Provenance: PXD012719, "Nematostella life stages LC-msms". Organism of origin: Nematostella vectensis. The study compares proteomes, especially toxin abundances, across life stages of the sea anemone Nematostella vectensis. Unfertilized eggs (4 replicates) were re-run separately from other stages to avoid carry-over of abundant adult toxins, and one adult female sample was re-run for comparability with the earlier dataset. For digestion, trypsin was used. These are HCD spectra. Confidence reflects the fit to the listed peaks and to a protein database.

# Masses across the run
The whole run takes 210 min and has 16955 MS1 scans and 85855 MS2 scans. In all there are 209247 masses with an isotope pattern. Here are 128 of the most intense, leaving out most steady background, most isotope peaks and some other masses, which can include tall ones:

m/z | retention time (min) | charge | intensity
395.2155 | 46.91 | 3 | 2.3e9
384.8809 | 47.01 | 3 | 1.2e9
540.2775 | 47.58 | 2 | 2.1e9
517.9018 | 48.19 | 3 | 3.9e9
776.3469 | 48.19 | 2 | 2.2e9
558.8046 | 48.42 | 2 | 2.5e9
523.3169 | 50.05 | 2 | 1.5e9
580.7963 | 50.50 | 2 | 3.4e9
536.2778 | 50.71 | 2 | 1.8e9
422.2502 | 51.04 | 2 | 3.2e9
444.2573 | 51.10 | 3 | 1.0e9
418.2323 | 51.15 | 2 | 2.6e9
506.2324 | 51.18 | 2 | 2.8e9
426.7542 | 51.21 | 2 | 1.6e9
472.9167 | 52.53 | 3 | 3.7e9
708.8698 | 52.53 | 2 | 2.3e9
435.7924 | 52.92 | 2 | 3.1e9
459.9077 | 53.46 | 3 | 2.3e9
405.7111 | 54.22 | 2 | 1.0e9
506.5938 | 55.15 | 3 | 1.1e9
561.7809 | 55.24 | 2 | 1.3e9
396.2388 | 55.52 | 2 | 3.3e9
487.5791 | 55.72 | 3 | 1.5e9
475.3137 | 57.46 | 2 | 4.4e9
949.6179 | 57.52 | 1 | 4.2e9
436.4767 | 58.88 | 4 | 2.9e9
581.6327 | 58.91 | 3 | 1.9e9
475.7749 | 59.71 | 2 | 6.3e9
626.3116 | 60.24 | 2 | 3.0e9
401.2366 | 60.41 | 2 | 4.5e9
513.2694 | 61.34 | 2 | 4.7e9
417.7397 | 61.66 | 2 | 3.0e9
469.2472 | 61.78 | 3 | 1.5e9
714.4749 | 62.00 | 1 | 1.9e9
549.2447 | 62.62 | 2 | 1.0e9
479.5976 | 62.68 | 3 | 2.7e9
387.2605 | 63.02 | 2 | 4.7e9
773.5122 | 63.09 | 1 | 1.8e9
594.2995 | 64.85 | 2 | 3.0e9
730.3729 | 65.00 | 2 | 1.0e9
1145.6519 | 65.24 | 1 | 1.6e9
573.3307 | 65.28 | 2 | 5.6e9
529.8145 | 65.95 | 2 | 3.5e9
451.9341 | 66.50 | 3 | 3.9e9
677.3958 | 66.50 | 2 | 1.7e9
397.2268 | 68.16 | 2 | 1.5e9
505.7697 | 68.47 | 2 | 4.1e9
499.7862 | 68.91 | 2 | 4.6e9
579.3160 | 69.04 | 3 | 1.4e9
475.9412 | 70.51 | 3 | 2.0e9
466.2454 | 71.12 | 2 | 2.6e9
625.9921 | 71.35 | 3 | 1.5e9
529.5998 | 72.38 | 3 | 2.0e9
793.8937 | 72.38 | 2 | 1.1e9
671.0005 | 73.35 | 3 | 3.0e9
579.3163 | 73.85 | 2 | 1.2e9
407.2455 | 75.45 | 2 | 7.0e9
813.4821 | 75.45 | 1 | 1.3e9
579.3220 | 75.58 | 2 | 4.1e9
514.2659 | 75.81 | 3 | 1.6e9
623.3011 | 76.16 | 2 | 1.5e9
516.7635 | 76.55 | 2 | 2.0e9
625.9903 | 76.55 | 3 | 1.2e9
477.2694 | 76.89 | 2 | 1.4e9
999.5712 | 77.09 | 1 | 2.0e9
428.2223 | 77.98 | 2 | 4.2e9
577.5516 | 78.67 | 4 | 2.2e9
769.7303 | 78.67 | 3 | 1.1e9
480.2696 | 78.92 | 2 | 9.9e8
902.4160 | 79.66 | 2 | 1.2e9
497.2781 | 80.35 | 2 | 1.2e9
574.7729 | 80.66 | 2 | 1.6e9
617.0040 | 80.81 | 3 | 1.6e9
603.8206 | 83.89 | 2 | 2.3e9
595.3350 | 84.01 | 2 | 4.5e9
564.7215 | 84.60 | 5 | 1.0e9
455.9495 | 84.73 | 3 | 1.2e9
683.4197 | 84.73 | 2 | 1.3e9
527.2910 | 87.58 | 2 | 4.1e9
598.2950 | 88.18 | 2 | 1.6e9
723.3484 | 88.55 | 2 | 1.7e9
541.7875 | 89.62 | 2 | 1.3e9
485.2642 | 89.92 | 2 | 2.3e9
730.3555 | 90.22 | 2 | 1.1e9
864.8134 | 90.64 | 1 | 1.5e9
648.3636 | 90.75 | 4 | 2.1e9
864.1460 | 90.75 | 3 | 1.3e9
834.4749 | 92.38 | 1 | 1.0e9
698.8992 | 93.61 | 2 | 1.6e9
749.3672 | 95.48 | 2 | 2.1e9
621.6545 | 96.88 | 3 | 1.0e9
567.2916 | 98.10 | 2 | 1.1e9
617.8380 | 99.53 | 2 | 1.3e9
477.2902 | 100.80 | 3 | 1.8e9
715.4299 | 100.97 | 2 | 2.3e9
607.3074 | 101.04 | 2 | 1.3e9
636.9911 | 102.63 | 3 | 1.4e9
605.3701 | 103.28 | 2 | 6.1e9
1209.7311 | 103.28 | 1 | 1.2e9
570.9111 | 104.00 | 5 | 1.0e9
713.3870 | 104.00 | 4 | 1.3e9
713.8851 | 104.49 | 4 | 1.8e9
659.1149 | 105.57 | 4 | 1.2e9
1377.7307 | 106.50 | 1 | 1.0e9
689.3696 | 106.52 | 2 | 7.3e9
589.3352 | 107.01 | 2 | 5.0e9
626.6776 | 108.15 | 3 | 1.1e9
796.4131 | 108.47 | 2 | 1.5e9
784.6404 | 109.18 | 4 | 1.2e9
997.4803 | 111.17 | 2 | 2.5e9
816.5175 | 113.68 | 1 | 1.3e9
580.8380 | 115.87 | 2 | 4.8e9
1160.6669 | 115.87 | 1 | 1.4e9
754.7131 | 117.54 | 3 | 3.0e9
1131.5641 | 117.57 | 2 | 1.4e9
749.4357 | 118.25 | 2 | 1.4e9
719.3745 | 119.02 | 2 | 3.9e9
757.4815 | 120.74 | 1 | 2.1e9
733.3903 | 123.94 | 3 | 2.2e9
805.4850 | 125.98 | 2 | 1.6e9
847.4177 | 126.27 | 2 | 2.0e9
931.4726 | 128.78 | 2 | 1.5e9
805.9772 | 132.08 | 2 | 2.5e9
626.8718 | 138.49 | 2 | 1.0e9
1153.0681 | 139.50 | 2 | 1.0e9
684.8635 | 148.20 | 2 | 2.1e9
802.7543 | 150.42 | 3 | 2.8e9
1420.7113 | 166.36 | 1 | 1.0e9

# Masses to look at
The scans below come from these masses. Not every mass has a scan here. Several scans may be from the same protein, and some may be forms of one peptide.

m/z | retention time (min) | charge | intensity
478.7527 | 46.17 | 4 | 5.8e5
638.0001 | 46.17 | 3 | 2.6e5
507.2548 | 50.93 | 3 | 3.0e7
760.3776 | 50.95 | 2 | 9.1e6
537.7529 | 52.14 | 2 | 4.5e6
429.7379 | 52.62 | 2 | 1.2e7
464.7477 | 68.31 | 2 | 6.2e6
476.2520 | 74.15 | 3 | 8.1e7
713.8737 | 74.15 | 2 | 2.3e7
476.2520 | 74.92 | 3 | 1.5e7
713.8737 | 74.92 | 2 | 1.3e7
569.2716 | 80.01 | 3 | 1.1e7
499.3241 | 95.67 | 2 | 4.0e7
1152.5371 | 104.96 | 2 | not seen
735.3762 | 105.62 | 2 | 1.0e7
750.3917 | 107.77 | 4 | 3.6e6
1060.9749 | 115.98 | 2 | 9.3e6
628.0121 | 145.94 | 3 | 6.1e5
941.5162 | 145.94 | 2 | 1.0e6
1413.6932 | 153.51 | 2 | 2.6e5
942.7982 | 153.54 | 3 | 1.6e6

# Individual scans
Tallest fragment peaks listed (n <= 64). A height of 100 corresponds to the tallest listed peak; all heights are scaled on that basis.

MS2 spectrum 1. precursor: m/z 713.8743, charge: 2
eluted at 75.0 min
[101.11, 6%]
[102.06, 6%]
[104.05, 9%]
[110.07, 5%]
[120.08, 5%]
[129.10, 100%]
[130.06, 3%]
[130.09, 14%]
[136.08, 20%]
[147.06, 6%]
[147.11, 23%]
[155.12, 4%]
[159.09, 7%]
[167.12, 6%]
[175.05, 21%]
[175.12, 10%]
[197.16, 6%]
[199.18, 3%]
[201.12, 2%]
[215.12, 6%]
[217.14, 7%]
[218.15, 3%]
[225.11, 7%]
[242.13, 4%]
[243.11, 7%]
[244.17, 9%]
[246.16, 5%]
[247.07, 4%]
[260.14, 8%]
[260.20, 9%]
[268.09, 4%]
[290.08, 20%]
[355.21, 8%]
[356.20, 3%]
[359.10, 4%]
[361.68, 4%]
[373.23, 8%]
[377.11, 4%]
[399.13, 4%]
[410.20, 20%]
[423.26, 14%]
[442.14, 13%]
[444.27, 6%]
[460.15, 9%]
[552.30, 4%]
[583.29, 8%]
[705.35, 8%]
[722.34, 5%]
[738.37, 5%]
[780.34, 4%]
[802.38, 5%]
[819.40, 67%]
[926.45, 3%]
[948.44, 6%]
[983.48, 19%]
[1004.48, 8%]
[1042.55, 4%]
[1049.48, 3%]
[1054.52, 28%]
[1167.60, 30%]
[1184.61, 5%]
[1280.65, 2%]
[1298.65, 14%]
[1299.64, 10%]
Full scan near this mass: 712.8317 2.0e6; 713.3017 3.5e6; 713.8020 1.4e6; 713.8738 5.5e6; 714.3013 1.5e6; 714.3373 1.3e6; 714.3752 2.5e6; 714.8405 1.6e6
Peptide candidates:
#1 KMLAGSTWEYLK	near certain
Marked peaks:
147.11	y1
260.20	y2
423.26	y3
552.30	y4
926.45	y7
983.48	y8
1054.52	y9
1167.60	y10
1298.65	y11
260.14	b2
373.23	b3
444.27	b4
1004.48	b9
1280.65	b11
129.10	y1-H2O
130.09	y1-NH3
242.13	b2-H2O
243.11	b2-NH3
355.21	b3-H2O
356.20	b3-NH3
101.11	a1
705.35	prec-NH3++
102.06	immonium E
104.05	immonium M
136.08	immonium Y
159.09	immonium W

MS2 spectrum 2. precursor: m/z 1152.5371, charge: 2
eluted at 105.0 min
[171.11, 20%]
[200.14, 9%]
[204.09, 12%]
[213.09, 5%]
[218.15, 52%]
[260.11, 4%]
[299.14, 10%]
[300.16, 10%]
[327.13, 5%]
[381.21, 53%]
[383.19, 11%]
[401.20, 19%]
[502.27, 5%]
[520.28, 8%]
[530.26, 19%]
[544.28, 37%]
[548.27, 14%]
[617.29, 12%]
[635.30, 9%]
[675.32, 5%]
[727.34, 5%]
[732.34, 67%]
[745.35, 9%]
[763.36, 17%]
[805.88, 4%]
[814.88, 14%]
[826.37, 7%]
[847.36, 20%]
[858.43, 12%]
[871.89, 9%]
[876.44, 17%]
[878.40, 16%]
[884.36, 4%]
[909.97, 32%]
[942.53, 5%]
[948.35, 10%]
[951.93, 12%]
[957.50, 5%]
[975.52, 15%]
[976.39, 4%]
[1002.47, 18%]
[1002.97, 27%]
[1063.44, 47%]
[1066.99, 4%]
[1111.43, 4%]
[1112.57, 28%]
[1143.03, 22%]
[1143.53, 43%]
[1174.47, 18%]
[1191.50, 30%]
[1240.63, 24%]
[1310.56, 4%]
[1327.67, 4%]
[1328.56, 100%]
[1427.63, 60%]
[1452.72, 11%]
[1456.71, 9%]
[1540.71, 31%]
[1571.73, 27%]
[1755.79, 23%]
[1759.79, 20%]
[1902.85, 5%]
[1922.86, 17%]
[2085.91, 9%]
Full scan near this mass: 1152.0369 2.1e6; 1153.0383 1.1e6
Peptide candidates:
#1 GLETFSQIVHQSEDGMYYAK with an M+1 precursor	near certain
Marked peaks:
218.15	y2
381.21	y3
544.28	y4
675.32	y5
732.34	y6
847.36	y7
1063.44	y9
1191.50	y10
1328.56	y11
1427.63	y12
1540.71	y13
1755.79	y15
878.40	y15++
1902.85	y16
951.93	y16++
1002.47	y17++
1066.99	y18++
171.11	b2
300.16	b3
401.20	b4
548.27	b5
635.30	b6
763.36	b7
876.44	b8
975.52	b9
1112.57	b10
1240.63	b11
1327.67	b12
1456.71	b13
1571.73	b14
814.88	b15++
1759.79	b16
1922.86	b17
2085.91	b18
200.14	y2-H2O
1174.47	y10-NH3
1310.56	y11-H2O
826.37	y14-NH3++
383.19	b4-H2O
530.26	b5-H2O
617.29	b6-H2O
745.35	b7-H2O
858.43	b8-H2O
957.50	b9-H2O
805.88	b15-H2O++
871.89	b16-NH3++
520.28	a5
1143.03	prec-H2O++
1143.53	prec-NH3++
299.14	internal-YY-CO
327.13	internal-YY
1002.97	y17++ 13C

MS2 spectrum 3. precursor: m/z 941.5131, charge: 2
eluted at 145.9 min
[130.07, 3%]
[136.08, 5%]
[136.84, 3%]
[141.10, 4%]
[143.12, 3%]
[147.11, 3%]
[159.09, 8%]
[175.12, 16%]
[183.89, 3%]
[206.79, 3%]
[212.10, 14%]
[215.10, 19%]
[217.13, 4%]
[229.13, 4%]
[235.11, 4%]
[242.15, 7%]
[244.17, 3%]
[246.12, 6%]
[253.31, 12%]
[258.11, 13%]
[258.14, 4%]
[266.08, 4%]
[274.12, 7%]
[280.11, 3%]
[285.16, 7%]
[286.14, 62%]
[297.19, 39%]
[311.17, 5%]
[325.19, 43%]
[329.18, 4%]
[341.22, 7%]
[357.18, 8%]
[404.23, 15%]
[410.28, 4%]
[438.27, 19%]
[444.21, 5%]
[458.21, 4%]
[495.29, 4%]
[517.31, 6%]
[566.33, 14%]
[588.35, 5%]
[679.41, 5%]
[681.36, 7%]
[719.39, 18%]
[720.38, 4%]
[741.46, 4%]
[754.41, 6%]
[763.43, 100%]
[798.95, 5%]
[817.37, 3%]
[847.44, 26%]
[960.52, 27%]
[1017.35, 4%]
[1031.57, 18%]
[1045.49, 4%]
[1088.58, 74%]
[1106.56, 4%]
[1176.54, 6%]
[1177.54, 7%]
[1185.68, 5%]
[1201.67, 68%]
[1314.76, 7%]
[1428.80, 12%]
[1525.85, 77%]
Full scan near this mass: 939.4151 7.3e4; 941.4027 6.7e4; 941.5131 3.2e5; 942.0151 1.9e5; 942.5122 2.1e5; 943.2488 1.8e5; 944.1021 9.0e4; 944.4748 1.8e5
Peptide candidates:
#1 VDAAPGGILGALQMALTQR	near certain
Marked peaks:
175.12	y1
404.23	y3
517.31	y4
588.35	y5
719.39	y6
847.44	y7
960.52	y8
1031.57	y9
1088.58	y10
1201.67	y11
1314.76	y12
1428.80	y14
1525.85	y15
763.43	y15++
798.95	y16++
215.10	b2
286.14	b3
357.18	b4
681.36	b8
754.41	y15-H2O++
258.14	a3
329.18	a4
212.10	internal-PGG
242.15	internal-LQ
258.11	internal-DAA
325.19	internal-PGGI
341.22	internal-GGIL
438.27	internal-PGGIL

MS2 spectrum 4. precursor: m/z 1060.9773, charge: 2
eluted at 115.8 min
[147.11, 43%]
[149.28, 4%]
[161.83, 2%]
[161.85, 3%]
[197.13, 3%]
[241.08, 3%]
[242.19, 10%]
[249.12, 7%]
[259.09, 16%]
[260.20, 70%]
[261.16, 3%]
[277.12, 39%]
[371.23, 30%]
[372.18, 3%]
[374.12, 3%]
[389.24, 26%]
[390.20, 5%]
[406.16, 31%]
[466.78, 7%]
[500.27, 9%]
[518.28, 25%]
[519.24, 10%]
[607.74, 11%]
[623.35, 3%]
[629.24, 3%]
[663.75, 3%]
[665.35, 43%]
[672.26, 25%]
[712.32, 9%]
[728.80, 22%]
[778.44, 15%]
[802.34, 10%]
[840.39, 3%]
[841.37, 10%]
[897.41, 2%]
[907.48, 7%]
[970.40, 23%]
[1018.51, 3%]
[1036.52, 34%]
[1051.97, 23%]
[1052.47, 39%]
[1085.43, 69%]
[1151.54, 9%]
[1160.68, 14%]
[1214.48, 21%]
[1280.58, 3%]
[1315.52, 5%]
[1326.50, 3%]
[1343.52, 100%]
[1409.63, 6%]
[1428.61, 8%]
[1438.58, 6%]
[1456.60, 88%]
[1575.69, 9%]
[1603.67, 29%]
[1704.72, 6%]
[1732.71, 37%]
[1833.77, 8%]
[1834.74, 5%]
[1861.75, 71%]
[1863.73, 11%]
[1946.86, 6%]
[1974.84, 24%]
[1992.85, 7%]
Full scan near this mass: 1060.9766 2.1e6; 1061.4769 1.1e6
Peptide candidates:
#1 C(pyrocam)LANNREEDEEIFEELK	likely
Marked peaks:
147.11	y1
260.20	y2
389.24	y3
518.28	y4
665.35	y5
778.44	y6
907.48	y7
1036.52	y8
1151.54	y9
1280.58	y10
1409.63	y11
840.39	y13++
897.41	y14++
712.32	b6
841.37	b7
970.40	b8
1085.43	b9
1214.48	b10
607.74	b10++
1343.52	b11
672.26	b11++
1456.60	b12
728.80	b12++
1603.67	b13
802.34	b13++
1732.71	b14
1861.75	b15
1974.84	b16
242.19	y2-H2O
371.23	y3-H2O
500.27	y4-H2O
1018.51	y8-H2O
663.75	b11-NH3++
1438.58	b12-H2O
1315.52	a11
1428.61	a12
1704.72	a14
1833.77	a15
1946.86	a16
1051.97	prec-H2O++
1052.47	prec-NH3++
241.08	internal-EE-H2O
249.12	internal-FE-CO
259.09	internal-EE
261.16	internal-IF
277.12	internal-FE
374.12	internal-EED
390.20	internal-EIF
406.16	internal-FEE

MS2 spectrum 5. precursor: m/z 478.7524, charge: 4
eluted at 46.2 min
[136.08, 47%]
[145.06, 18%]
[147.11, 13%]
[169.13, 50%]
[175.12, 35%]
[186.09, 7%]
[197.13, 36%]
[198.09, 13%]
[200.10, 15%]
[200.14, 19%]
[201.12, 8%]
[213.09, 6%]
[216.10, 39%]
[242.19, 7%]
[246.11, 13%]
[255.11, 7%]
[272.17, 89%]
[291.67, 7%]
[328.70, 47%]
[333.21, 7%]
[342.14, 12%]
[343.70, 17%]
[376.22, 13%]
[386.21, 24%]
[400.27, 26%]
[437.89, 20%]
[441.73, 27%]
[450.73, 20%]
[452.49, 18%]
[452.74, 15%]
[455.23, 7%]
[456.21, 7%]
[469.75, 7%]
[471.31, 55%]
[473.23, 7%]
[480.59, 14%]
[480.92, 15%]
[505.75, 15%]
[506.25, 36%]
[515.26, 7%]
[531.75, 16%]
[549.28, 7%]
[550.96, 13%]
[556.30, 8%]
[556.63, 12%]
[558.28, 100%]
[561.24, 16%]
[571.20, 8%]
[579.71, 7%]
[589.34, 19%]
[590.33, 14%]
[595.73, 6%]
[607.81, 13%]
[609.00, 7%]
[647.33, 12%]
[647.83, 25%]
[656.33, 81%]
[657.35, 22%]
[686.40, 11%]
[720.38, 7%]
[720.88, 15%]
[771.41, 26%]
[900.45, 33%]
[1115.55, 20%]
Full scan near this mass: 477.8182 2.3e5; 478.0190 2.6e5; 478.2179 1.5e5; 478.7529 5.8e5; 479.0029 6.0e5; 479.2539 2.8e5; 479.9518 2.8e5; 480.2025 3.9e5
Peptide candidates:
#1 SGTNLKPVSQEDGQAKPR	near certain
Marked peaks:
175.12	y1
272.17	y2
400.27	y3
471.31	y4
328.70	y6++
771.41	y7
386.21	y7++
900.45	y8
450.73	y8++
1115.55	y10
558.28	y10++
607.81	y11++
656.33	y12++
437.89	y12+++
720.38	y13++
480.59	y13+++
556.30	y15+++
609.00	y17+++
145.06	b2
246.11	b3
473.23	b5
291.67	y5-NH3++
441.73	y8-H2O++
505.75	y9-H2O++
506.25	y9-NH3++
549.28	y10-H2O++
647.33	y12-H2O++
647.83	y12-NH3++
342.14	b4-H2O
455.23	b5-H2O
456.21	b5-NH3
169.13	internal-PV-CO
186.09	internal-GQ
197.13	internal-PV
198.09	internal-TN-H2O
200.10	internal-QA
200.14	internal-AK
216.10	internal-TN
242.19	internal-LK
480.92	y13+++ 13C
556.63	y15+++ 13C

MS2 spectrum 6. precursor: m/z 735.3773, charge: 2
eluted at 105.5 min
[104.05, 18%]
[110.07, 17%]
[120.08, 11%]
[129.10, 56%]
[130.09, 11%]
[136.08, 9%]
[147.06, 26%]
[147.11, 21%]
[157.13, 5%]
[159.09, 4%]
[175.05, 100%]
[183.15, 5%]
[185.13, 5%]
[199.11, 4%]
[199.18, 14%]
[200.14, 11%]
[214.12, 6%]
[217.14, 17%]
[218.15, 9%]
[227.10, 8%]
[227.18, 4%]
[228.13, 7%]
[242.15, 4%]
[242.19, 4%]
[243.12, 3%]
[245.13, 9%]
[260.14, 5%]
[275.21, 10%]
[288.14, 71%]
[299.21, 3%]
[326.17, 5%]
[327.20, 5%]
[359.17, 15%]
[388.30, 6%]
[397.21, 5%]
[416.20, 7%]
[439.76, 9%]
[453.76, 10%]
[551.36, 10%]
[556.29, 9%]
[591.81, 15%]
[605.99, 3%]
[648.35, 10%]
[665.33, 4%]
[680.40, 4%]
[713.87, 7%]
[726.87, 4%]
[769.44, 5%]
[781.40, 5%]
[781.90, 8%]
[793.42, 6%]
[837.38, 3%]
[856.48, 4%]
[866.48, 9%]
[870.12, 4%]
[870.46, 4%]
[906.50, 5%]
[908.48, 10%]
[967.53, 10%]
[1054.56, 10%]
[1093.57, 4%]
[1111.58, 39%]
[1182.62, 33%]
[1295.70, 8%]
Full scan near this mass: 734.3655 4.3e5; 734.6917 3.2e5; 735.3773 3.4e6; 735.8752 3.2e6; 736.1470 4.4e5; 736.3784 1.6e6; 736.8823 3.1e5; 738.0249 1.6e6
Peptide candidates:
#1 (carb)-MLAGSTWEYLKK	very likely
Marked peaks:
147.11	y1
275.21	y2
388.30	y3
551.36	y4
680.40	y5
866.48	y6
967.53	y7
1054.56	y8
1111.58	y9
556.29	y9++
1182.62	y10
591.81	y10++
1295.70	y11
648.35	y11++
175.05	b1
288.14	b2
359.17	b3
416.20	b4
129.10	y1-H2O
130.09	y1-NH3
1093.57	y9-H2O
147.06	a1
260.14	a2
157.13	internal-LA-CO
185.13	internal-LA
242.15	internal-LAG
242.19	internal-LK
104.05	immonium M
136.08	immonium Y
159.09	immonium W

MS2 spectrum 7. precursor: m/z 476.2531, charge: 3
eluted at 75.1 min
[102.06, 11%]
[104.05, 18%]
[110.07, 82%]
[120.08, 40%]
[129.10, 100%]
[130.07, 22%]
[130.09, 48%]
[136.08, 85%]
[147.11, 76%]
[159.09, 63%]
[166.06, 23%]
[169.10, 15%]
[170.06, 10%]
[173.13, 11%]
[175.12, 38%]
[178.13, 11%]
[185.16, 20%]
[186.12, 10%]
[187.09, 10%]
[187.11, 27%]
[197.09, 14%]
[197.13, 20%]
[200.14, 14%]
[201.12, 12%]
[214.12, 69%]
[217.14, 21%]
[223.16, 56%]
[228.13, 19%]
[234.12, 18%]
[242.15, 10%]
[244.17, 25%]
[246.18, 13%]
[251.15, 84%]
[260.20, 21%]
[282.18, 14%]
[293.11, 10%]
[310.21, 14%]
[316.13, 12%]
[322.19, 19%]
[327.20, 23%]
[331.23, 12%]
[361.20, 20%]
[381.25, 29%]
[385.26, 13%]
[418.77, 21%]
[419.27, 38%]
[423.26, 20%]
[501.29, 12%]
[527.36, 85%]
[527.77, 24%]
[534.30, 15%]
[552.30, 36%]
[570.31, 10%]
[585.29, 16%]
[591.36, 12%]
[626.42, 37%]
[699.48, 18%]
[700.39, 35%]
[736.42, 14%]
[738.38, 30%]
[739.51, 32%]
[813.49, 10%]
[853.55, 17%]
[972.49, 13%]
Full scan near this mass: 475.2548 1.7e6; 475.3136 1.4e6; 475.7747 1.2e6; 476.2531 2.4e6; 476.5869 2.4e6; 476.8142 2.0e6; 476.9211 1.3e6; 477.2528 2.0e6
Same neutral mass as scan 1, in a different charge state and at about the same time. The peaks in common include that scan's y1, y2, y3 and y4.
Peptide candidates:
#1 KMLAGSTWEYLK	near certain
Marked peaks:
147.11	y1
260.20	y2
423.26	y3
552.30	y4
738.38	y5
501.29	b5
129.10	y1-H2O
130.09	y1-NH3
534.30	y4-H2O
570.31	b6-H2O
242.15	internal-LAG
102.06	immonium E
104.05	immonium M
136.08	immonium Y
159.09	immonium W

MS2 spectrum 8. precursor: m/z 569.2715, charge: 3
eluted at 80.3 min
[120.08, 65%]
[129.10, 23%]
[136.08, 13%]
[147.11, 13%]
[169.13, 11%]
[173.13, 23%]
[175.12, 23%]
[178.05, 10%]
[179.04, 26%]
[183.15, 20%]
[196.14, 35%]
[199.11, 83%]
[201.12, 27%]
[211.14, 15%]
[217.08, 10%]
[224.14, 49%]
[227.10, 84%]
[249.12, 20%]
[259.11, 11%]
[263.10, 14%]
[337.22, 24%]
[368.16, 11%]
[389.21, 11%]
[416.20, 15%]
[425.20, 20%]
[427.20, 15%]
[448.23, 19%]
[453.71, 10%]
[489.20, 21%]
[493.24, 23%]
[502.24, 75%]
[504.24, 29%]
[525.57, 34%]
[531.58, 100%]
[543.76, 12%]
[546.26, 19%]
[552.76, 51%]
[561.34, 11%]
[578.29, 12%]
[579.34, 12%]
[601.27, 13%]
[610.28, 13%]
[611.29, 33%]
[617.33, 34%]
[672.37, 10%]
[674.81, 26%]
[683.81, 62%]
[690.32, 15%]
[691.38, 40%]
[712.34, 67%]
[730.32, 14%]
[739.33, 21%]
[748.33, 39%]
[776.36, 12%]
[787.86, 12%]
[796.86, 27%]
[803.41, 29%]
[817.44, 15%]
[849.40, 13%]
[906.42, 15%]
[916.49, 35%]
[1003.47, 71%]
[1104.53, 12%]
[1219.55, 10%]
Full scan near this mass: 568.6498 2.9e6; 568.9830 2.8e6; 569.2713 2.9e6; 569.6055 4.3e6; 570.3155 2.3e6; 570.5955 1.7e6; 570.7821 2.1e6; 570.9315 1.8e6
Peptide candidates:
#1 IPEFDTPGHTYSWR	near certain
Marked peaks:
175.12	y1
448.23	y3
611.29	y4
712.34	y5
849.40	y6
425.20	y6++
906.42	y7
453.71	y7++
1003.47	y8
502.24	y8++
1104.53	y9
552.76	y9++
1219.55	y10
610.28	y10++
683.81	y11++
748.33	y12++
796.86	y13++
531.58	y13+++
211.14	b2
416.20	y6-H2O++
493.24	y8-H2O++
543.76	y9-H2O++
601.27	y10-H2O++
674.81	y11-H2O++
739.33	y12-H2O++
787.86	y13-H2O++
183.15	a2
199.11	internal-TP
217.08	internal-DT
227.10	internal-PE
263.10	internal-FD
489.20	internal-PEFD
120.08	immonium F
136.08	immonium Y

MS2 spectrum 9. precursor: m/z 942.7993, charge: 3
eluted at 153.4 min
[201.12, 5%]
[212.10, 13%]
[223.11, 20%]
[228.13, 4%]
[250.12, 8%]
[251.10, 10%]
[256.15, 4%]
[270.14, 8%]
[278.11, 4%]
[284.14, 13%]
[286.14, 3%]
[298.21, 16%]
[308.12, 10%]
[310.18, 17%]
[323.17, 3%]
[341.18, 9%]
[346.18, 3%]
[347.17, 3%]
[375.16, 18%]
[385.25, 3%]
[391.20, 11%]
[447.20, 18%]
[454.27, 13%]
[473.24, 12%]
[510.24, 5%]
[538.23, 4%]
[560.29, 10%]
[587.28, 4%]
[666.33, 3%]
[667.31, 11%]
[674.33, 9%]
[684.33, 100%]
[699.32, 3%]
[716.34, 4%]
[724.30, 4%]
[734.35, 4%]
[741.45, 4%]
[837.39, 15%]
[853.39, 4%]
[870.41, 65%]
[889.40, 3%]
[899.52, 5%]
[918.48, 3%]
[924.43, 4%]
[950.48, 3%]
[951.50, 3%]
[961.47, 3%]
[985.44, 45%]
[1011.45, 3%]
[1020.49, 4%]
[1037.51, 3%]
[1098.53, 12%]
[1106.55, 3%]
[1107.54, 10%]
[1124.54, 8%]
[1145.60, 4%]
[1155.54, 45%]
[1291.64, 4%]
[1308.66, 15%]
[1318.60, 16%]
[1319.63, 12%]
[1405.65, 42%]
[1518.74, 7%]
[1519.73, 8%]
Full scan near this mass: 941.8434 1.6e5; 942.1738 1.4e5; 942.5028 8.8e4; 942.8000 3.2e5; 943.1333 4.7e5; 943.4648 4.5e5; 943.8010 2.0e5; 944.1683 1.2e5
Peptide candidates:
#1 AILSSPWYLNYISYGIDWPNYYK	near certain
Marked peaks:
310.18	y2
473.24	y3
587.28	y4
684.33	y5
870.41	y6
985.44	y7
1098.53	y8
1155.54	y9
1318.60	y10
1405.65	y11
1518.74	y12
298.21	b3
385.25	b4
918.48	b8
1145.60	b10
1308.66	b11
667.31	y5-NH3
853.39	y6-NH3
889.40	y14-H2O++
454.27	b5-H2O
1291.64	b11-NH3
201.12	internal-LS
212.10	internal-PN
223.11	internal-SY-CO
228.13	internal-LN
250.12	internal-NY-CO
251.10	internal-SY
256.15	internal-PW-CO
278.11	internal-NY
284.14	internal-PW
286.14	internal-GID
308.12	internal-SYG
375.16	internal-PNY
391.20	internal-YLN
447.20	internal-PWY
538.23	internal-PNYY
560.29	internal-PWYL
674.33	internal-PWYLN
837.39	internal-PWYLNY

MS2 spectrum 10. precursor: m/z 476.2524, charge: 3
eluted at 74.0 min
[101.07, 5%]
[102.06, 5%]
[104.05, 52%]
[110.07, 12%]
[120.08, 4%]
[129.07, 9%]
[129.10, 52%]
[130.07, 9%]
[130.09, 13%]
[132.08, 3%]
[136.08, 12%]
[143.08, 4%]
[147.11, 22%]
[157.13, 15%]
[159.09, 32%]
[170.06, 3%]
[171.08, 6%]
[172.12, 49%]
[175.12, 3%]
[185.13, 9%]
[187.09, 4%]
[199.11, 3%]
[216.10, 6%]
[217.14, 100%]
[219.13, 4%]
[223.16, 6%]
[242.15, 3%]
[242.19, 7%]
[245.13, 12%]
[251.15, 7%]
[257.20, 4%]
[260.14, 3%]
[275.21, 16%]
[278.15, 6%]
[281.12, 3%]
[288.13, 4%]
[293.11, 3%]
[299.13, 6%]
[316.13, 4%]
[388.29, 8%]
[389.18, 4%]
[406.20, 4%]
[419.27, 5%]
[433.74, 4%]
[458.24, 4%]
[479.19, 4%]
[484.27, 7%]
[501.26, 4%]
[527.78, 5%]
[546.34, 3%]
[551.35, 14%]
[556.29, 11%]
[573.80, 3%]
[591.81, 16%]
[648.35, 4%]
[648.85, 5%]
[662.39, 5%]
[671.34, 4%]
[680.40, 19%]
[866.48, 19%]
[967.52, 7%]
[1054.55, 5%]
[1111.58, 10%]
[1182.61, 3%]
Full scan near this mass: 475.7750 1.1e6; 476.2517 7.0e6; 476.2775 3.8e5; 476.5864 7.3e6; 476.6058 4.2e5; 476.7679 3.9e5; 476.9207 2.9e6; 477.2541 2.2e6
Compared with scan 6, the neutral mass is about 43.00 Da lighter. Recurring here: that scan's y6, y7, y8, y9, y9++, y10, y10++ and y11++. Moved by the same mass: that scan's b2 to 245.13.
Peptide candidates:
#1 MLAGSTWEYLKK	near certain
Marked peaks:
147.11	y1
275.21	y2
388.29	y3
551.35	y4
680.40	y5
866.48	y6
433.74	y6++
967.52	y7
484.27	y7++
1054.55	y8
527.78	y8++
1111.58	y9
556.29	y9++
1182.61	y10
591.81	y10++
648.35	y11++
245.13	b2
129.10	y1-H2O
130.09	y1-NH3
257.20	y2-H2O
662.39	y5-H2O
217.14	a2
101.07	internal-AG-CO
129.07	internal-AG
157.13	internal-LA-CO
185.13	internal-LA
216.10	internal-AGS
242.15	internal-LAG
242.19	internal-LK
260.14	internal-TW-CO
288.13	internal-TW
293.11	internal-EY
316.13	internal-WE
406.20	internal-EYL
479.19	internal-WEY
102.06	immonium E
104.05	immonium M
136.08	immonium Y
159.09	immonium W
648.85	y11++ 13C

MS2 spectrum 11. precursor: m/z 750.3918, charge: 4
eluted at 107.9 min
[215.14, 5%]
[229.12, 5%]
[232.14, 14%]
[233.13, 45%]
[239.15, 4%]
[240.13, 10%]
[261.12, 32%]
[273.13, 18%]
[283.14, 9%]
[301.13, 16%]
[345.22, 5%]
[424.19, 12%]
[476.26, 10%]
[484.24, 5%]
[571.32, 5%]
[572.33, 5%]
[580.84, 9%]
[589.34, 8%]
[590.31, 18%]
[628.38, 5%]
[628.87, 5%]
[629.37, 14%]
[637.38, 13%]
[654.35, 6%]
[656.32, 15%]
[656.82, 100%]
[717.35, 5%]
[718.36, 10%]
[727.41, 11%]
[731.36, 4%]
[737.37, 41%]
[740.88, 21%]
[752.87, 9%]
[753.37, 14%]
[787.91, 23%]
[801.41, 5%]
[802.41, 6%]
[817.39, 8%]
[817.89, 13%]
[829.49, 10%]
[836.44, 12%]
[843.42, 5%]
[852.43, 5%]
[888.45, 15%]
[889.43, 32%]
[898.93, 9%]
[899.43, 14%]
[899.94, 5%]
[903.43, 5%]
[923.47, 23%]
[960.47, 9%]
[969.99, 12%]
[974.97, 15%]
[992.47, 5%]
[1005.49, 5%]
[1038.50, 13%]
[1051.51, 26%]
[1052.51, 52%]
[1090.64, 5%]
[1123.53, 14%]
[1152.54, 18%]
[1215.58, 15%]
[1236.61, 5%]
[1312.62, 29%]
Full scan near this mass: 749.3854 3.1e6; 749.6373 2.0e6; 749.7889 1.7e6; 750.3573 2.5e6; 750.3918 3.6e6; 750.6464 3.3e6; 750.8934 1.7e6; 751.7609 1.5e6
Peptide candidates:
#1 QKPKPVNIPSALLSNEENDSVFNMLGR with an M+1 precursor	very likely
Marked peaks:
232.14	y2
345.22	y3
476.26	y4
590.31	y5
737.37	y6
836.44	y7
923.47	y8
1038.50	y9
1152.54	y10
580.84	b11++
637.38	b12++
239.15	b2-H2O
240.13	b2-NH3
572.33	b11-NH3++
628.38	b12-H2O++
628.87	b12-NH3++
629.37	b12-NH3++ 13C

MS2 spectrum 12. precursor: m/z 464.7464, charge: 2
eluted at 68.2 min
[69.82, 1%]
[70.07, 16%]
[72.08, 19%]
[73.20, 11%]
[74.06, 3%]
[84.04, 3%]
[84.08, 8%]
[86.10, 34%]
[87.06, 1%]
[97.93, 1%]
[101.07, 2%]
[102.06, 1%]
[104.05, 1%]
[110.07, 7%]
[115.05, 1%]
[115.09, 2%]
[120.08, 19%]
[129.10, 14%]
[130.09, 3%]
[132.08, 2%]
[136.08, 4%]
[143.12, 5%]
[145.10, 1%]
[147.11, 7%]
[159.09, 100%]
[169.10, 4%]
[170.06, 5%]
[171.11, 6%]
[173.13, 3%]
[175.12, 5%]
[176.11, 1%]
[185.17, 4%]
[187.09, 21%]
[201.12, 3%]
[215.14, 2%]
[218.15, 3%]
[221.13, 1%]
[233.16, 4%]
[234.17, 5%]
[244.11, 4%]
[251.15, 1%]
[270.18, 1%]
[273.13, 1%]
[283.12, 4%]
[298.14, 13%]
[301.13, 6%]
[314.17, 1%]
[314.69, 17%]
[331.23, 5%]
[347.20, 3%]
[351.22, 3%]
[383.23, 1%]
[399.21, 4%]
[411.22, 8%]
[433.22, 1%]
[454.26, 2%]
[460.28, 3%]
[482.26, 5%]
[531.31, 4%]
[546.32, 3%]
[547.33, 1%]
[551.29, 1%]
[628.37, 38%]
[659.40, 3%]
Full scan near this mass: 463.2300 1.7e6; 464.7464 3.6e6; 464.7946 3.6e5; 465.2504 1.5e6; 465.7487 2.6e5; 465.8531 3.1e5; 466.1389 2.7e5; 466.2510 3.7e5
Peptide candidates:
#1 GGWPAELAK	near certain
Marked peaks:
147.11	y1
218.15	y2
331.23	y3
460.28	y4
531.31	y5
628.37	y6
314.69	y6++
115.05	b2
301.13	b3
129.10	y1-H2O
130.09	y1-NH3
201.12	y2-NH3
399.21	y7-NH3++
283.12	b3-H2O
87.06	a2
273.13	a3
169.10	internal-PA
244.11	internal-GW
298.14	internal-PAE
314.17	internal-AEL
411.22	internal-PAEL
482.26	internal-PAELA
70.07	immonium P
84.04	immonium E-H2O
84.08	immonium K-NH3
86.10	immonium L/I
102.06	immonium E
159.09	immonium W

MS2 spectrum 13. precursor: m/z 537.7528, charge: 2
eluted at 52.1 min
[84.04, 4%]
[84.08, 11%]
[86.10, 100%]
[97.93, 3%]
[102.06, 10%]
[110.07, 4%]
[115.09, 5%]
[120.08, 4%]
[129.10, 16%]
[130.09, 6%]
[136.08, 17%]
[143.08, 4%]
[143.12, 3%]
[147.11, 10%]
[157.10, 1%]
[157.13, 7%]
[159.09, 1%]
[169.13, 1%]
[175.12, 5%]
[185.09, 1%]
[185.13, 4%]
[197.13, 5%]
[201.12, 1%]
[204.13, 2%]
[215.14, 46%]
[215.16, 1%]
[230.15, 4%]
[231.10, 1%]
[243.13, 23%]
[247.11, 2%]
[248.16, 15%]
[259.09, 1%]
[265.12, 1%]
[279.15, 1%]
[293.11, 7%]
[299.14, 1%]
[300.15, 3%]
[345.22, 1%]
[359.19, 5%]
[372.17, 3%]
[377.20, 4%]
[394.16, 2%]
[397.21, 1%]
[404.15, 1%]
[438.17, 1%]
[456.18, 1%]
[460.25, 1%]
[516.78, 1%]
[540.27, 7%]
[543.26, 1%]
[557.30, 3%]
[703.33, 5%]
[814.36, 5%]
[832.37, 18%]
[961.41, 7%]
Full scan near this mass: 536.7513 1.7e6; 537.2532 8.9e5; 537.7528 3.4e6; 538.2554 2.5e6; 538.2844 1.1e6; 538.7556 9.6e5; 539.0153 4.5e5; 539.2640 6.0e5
Peptide candidates:
#1 LEEYYETK	near certain
Marked peaks:
147.11	y1
248.16	y2
377.20	y3
540.27	y4
703.33	y5
832.37	y6
961.41	y7
243.13	b2
372.17	b3
129.10	y1-H2O
130.09	y1-NH3
230.15	y2-H2O
359.19	y3-H2O
814.36	y6-H2O
215.14	a2
231.10	internal-ET
259.09	internal-EE
265.12	internal-EY-CO
293.11	internal-EY
394.16	internal-YET
438.17	internal-EYY-H2O
456.18	internal-EYY
84.04	immonium E-H2O
84.08	immonium K-NH3
86.10	immonium L/I
102.06	immonium E
136.08	immonium Y

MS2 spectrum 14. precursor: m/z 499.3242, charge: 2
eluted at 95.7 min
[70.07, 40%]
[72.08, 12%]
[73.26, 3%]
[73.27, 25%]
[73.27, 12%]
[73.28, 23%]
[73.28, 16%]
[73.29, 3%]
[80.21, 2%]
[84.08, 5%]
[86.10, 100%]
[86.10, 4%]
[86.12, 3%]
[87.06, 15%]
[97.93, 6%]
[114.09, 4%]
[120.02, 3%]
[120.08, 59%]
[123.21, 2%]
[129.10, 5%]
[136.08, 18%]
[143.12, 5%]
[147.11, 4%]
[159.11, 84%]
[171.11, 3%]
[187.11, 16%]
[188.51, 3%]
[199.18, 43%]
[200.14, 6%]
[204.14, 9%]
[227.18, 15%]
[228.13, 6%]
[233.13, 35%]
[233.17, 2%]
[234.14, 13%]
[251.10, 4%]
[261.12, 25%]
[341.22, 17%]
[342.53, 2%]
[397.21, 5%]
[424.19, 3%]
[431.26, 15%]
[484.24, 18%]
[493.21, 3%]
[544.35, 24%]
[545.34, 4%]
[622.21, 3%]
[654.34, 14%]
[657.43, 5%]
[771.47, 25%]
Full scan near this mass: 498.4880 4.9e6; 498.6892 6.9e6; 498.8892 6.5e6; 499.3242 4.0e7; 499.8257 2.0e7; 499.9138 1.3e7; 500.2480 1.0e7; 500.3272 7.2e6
Peptide candidates:
#1 LLNIIGGLGK	near certain
Marked peaks:
147.11	y1
204.14	y2
431.26	y5
544.35	y6
657.43	y7
771.47	y8
227.18	b2
341.22	b3
129.10	y1-H2O
187.11	y2-NH3
199.18	a2
228.13	internal-IGG
84.08	immonium K-NH3
86.10	immonium L/I
87.06	immonium N

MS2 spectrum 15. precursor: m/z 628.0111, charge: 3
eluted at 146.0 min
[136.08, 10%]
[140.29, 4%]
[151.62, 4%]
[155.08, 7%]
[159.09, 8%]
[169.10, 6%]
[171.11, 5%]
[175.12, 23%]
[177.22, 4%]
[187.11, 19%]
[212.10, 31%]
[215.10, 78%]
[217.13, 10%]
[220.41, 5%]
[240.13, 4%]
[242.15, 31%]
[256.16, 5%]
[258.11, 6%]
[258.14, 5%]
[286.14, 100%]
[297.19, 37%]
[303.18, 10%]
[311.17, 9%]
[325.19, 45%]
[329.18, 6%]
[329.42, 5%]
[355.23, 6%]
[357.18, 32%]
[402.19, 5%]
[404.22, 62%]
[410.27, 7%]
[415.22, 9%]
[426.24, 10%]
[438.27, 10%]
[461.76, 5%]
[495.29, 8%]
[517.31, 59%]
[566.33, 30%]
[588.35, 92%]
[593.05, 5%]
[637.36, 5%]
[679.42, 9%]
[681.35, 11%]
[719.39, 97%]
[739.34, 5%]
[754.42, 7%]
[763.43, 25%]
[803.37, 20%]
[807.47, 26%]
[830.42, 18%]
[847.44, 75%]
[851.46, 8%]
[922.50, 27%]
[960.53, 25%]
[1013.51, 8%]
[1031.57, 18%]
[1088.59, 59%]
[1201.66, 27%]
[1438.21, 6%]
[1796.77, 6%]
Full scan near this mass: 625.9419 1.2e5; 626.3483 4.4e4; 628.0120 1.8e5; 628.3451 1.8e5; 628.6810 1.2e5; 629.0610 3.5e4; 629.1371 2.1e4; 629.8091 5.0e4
The same neutral mass as scan 3, at another charge and at about the same time. Recurring here: scan 3's y5, y6, y7, y8, y9, y10, y11 and y15++.
Peptide candidates:
#1 VDAAPGGILGALQMALTQR	near certain
Marked peaks:
175.12	y1
303.18	y2
404.22	y3
517.31	y4
588.35	y5
719.39	y6
847.44	y7
960.53	y8
1031.57	y9
1088.59	y10
1201.66	y11
763.43	y15++
215.10	b2
286.14	b3
357.18	b4
681.35	b8
851.46	b10
922.50	b11
830.42	y7-NH3
415.22	y7-H2O++
754.42	y15-H2O++
187.11	a2
258.14	a3
329.18	a4
155.08	internal-PG
169.10	internal-AP
171.11	internal-GI
212.10	internal-PGG
240.13	internal-AAP
242.15	internal-LQ
325.19	internal-PGGI
355.23	internal-ILGA
438.27	internal-PGGIL
495.29	internal-PGGILG

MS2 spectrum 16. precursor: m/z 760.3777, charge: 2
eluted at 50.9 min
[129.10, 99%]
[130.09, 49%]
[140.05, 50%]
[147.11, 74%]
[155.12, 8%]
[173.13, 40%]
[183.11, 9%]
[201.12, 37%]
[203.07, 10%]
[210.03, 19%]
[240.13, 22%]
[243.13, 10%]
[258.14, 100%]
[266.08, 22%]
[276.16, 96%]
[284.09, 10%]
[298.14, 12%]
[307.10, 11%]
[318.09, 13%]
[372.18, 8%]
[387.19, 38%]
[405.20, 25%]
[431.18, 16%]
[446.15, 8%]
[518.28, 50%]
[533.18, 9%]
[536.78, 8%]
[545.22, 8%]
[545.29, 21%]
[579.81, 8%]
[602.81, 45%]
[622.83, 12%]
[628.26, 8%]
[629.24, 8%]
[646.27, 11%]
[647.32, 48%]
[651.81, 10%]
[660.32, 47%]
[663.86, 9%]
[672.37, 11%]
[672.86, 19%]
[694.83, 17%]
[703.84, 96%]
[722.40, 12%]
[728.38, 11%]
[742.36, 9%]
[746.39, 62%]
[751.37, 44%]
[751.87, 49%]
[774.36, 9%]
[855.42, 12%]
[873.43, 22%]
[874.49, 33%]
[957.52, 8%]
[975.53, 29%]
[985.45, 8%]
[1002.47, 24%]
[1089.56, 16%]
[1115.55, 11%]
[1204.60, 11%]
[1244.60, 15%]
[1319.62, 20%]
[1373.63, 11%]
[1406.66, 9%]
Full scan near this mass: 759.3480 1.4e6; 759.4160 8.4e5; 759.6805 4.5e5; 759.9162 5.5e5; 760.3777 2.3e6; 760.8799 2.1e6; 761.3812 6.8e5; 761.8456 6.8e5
Peptide candidates:
#1 LSDDNTKVELEEK	near certain
Marked peaks:
147.11	y1
276.16	y2
405.20	y3
518.28	y4
647.32	y5
746.39	y6
874.49	y7
975.53	y8
1089.56	y9
545.29	y9++
1204.60	y10
602.81	y10++
1319.62	y11
660.32	y11++
1406.66	y12
703.84	y12++
201.12	b2
431.18	b4
545.22	b5
646.27	b6
774.36	b7
873.43	b8
1002.47	b9
1115.55	b10
1244.60	b11
1373.63	b12
129.10	y1-H2O
130.09	y1-NH3
258.14	y2-H2O
387.19	y3-H2O
728.38	y6-H2O
957.52	y8-H2O
536.78	y9-NH3++
651.81	y11-NH3++
694.83	y12-H2O++
183.11	b2-H2O
298.14	b3-H2O
628.26	b6-H2O
629.24	b6-NH3
855.42	b8-H2O
985.45	b9-NH3
173.13	a2
751.37	prec-H2O++
751.87	prec-NH3++
203.07	internal-SD
243.13	internal-EL
318.09	internal-SDD
372.18	internal-ELE
446.15	internal-DDNT

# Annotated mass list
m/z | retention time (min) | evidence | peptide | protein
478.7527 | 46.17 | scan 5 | SGTNLKPVSQEDGQAKPR | Wiskott-Aldrich syndrome protein (A7RXK9)
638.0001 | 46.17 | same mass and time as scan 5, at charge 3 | SGTNLKPVSQEDGQAKPR | Wiskott-Aldrich syndrome protein (A7RXK9)
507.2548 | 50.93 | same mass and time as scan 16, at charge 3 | LSDDNTKVELEEK | ADF-H domain-containing protein (A7RYS8)
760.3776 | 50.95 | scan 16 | LSDDNTKVELEEK | ADF-H domain-containing protein (A7RYS8)
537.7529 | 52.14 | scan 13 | LEEYYETK | Beta-hexosaminidase (A7RET7)
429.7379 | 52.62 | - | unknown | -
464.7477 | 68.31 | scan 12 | GGWPAELAK | Beta-hexosaminidase (A7RET7)
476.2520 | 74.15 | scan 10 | MLAGSTWEYLKK | ADF-H domain-containing protein (A7RYS8)
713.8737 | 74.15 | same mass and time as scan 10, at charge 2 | MLAGSTWEYLKK | ADF-H domain-containing protein (A7RYS8)
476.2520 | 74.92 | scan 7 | KMLAGSTWEYLK | ADF-H domain-containing protein (A7RYS8)
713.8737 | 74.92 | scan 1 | KMLAGSTWEYLK | ADF-H domain-containing protein (A7RYS8)
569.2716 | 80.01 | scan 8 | IPEFDTPGHTYSWR | Beta-hexosaminidase (A7RET7)
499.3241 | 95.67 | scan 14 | LLNIIGGLGK | Beta-hexosaminidase (A7RET7)
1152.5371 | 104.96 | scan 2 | GLETFSQIVHQSEDGMYYAK with an M+1 precursor | Beta-hexosaminidase (A7RET7)
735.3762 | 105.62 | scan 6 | (carb)-MLAGSTWEYLKK | ADF-H domain-containing protein (A7RYS8)
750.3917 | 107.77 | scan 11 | QKPKPVNIPSALLSNEENDSVFNMLGR with an M+1 precursor | Wiskott-Aldrich syndrome protein (A7RXK9)
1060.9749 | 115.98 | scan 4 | C(pyrocam)LANNREEDEEIFEELK (uncertain) | ADF-H domain-containing protein (A7RYS8), if the peptide is right
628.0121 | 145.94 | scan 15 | VDAAPGGILGALQMALTQR | Wiskott-Aldrich syndrome protein (A7RXK9)
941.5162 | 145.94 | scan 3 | VDAAPGGILGALQMALTQR | Wiskott-Aldrich syndrome protein (A7RXK9)
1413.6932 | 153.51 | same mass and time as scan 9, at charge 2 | AILSSPWYLNYISYGIDWPNYYK | Beta-hexosaminidase (A7RET7)
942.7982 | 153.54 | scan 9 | AILSSPWYLNYISYGIDWPNYYK | Beta-hexosaminidase (A7RET7)

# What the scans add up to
- Scans 1, 6, 7, 10 and 16: 3 peptides of ADF-H domain-containing protein (NEMVEDRAFT_v1g236760, A7RYS8). These scans cover residues 40-52 and 116-128 of its 156 residues. Scan 4 may belong here too.
- Scans 2, 8, 9, 12, 13 and 14: 6 peptides of Beta-hexosaminidase (NEMVEDRAFT_v1g237718, A7RET7). These scans cover residues 154-173, 270-283, 367-384, 410-418 and 427-449 of its 544 residues.
- Scans 3, 5, 11 and 15: 3 peptides of Wiskott-Aldrich syndrome protein (NEMVEDRAFT_v1g241376, A7RXK9). These scans cover residues 6-32 and 472-508 of its 534 residues.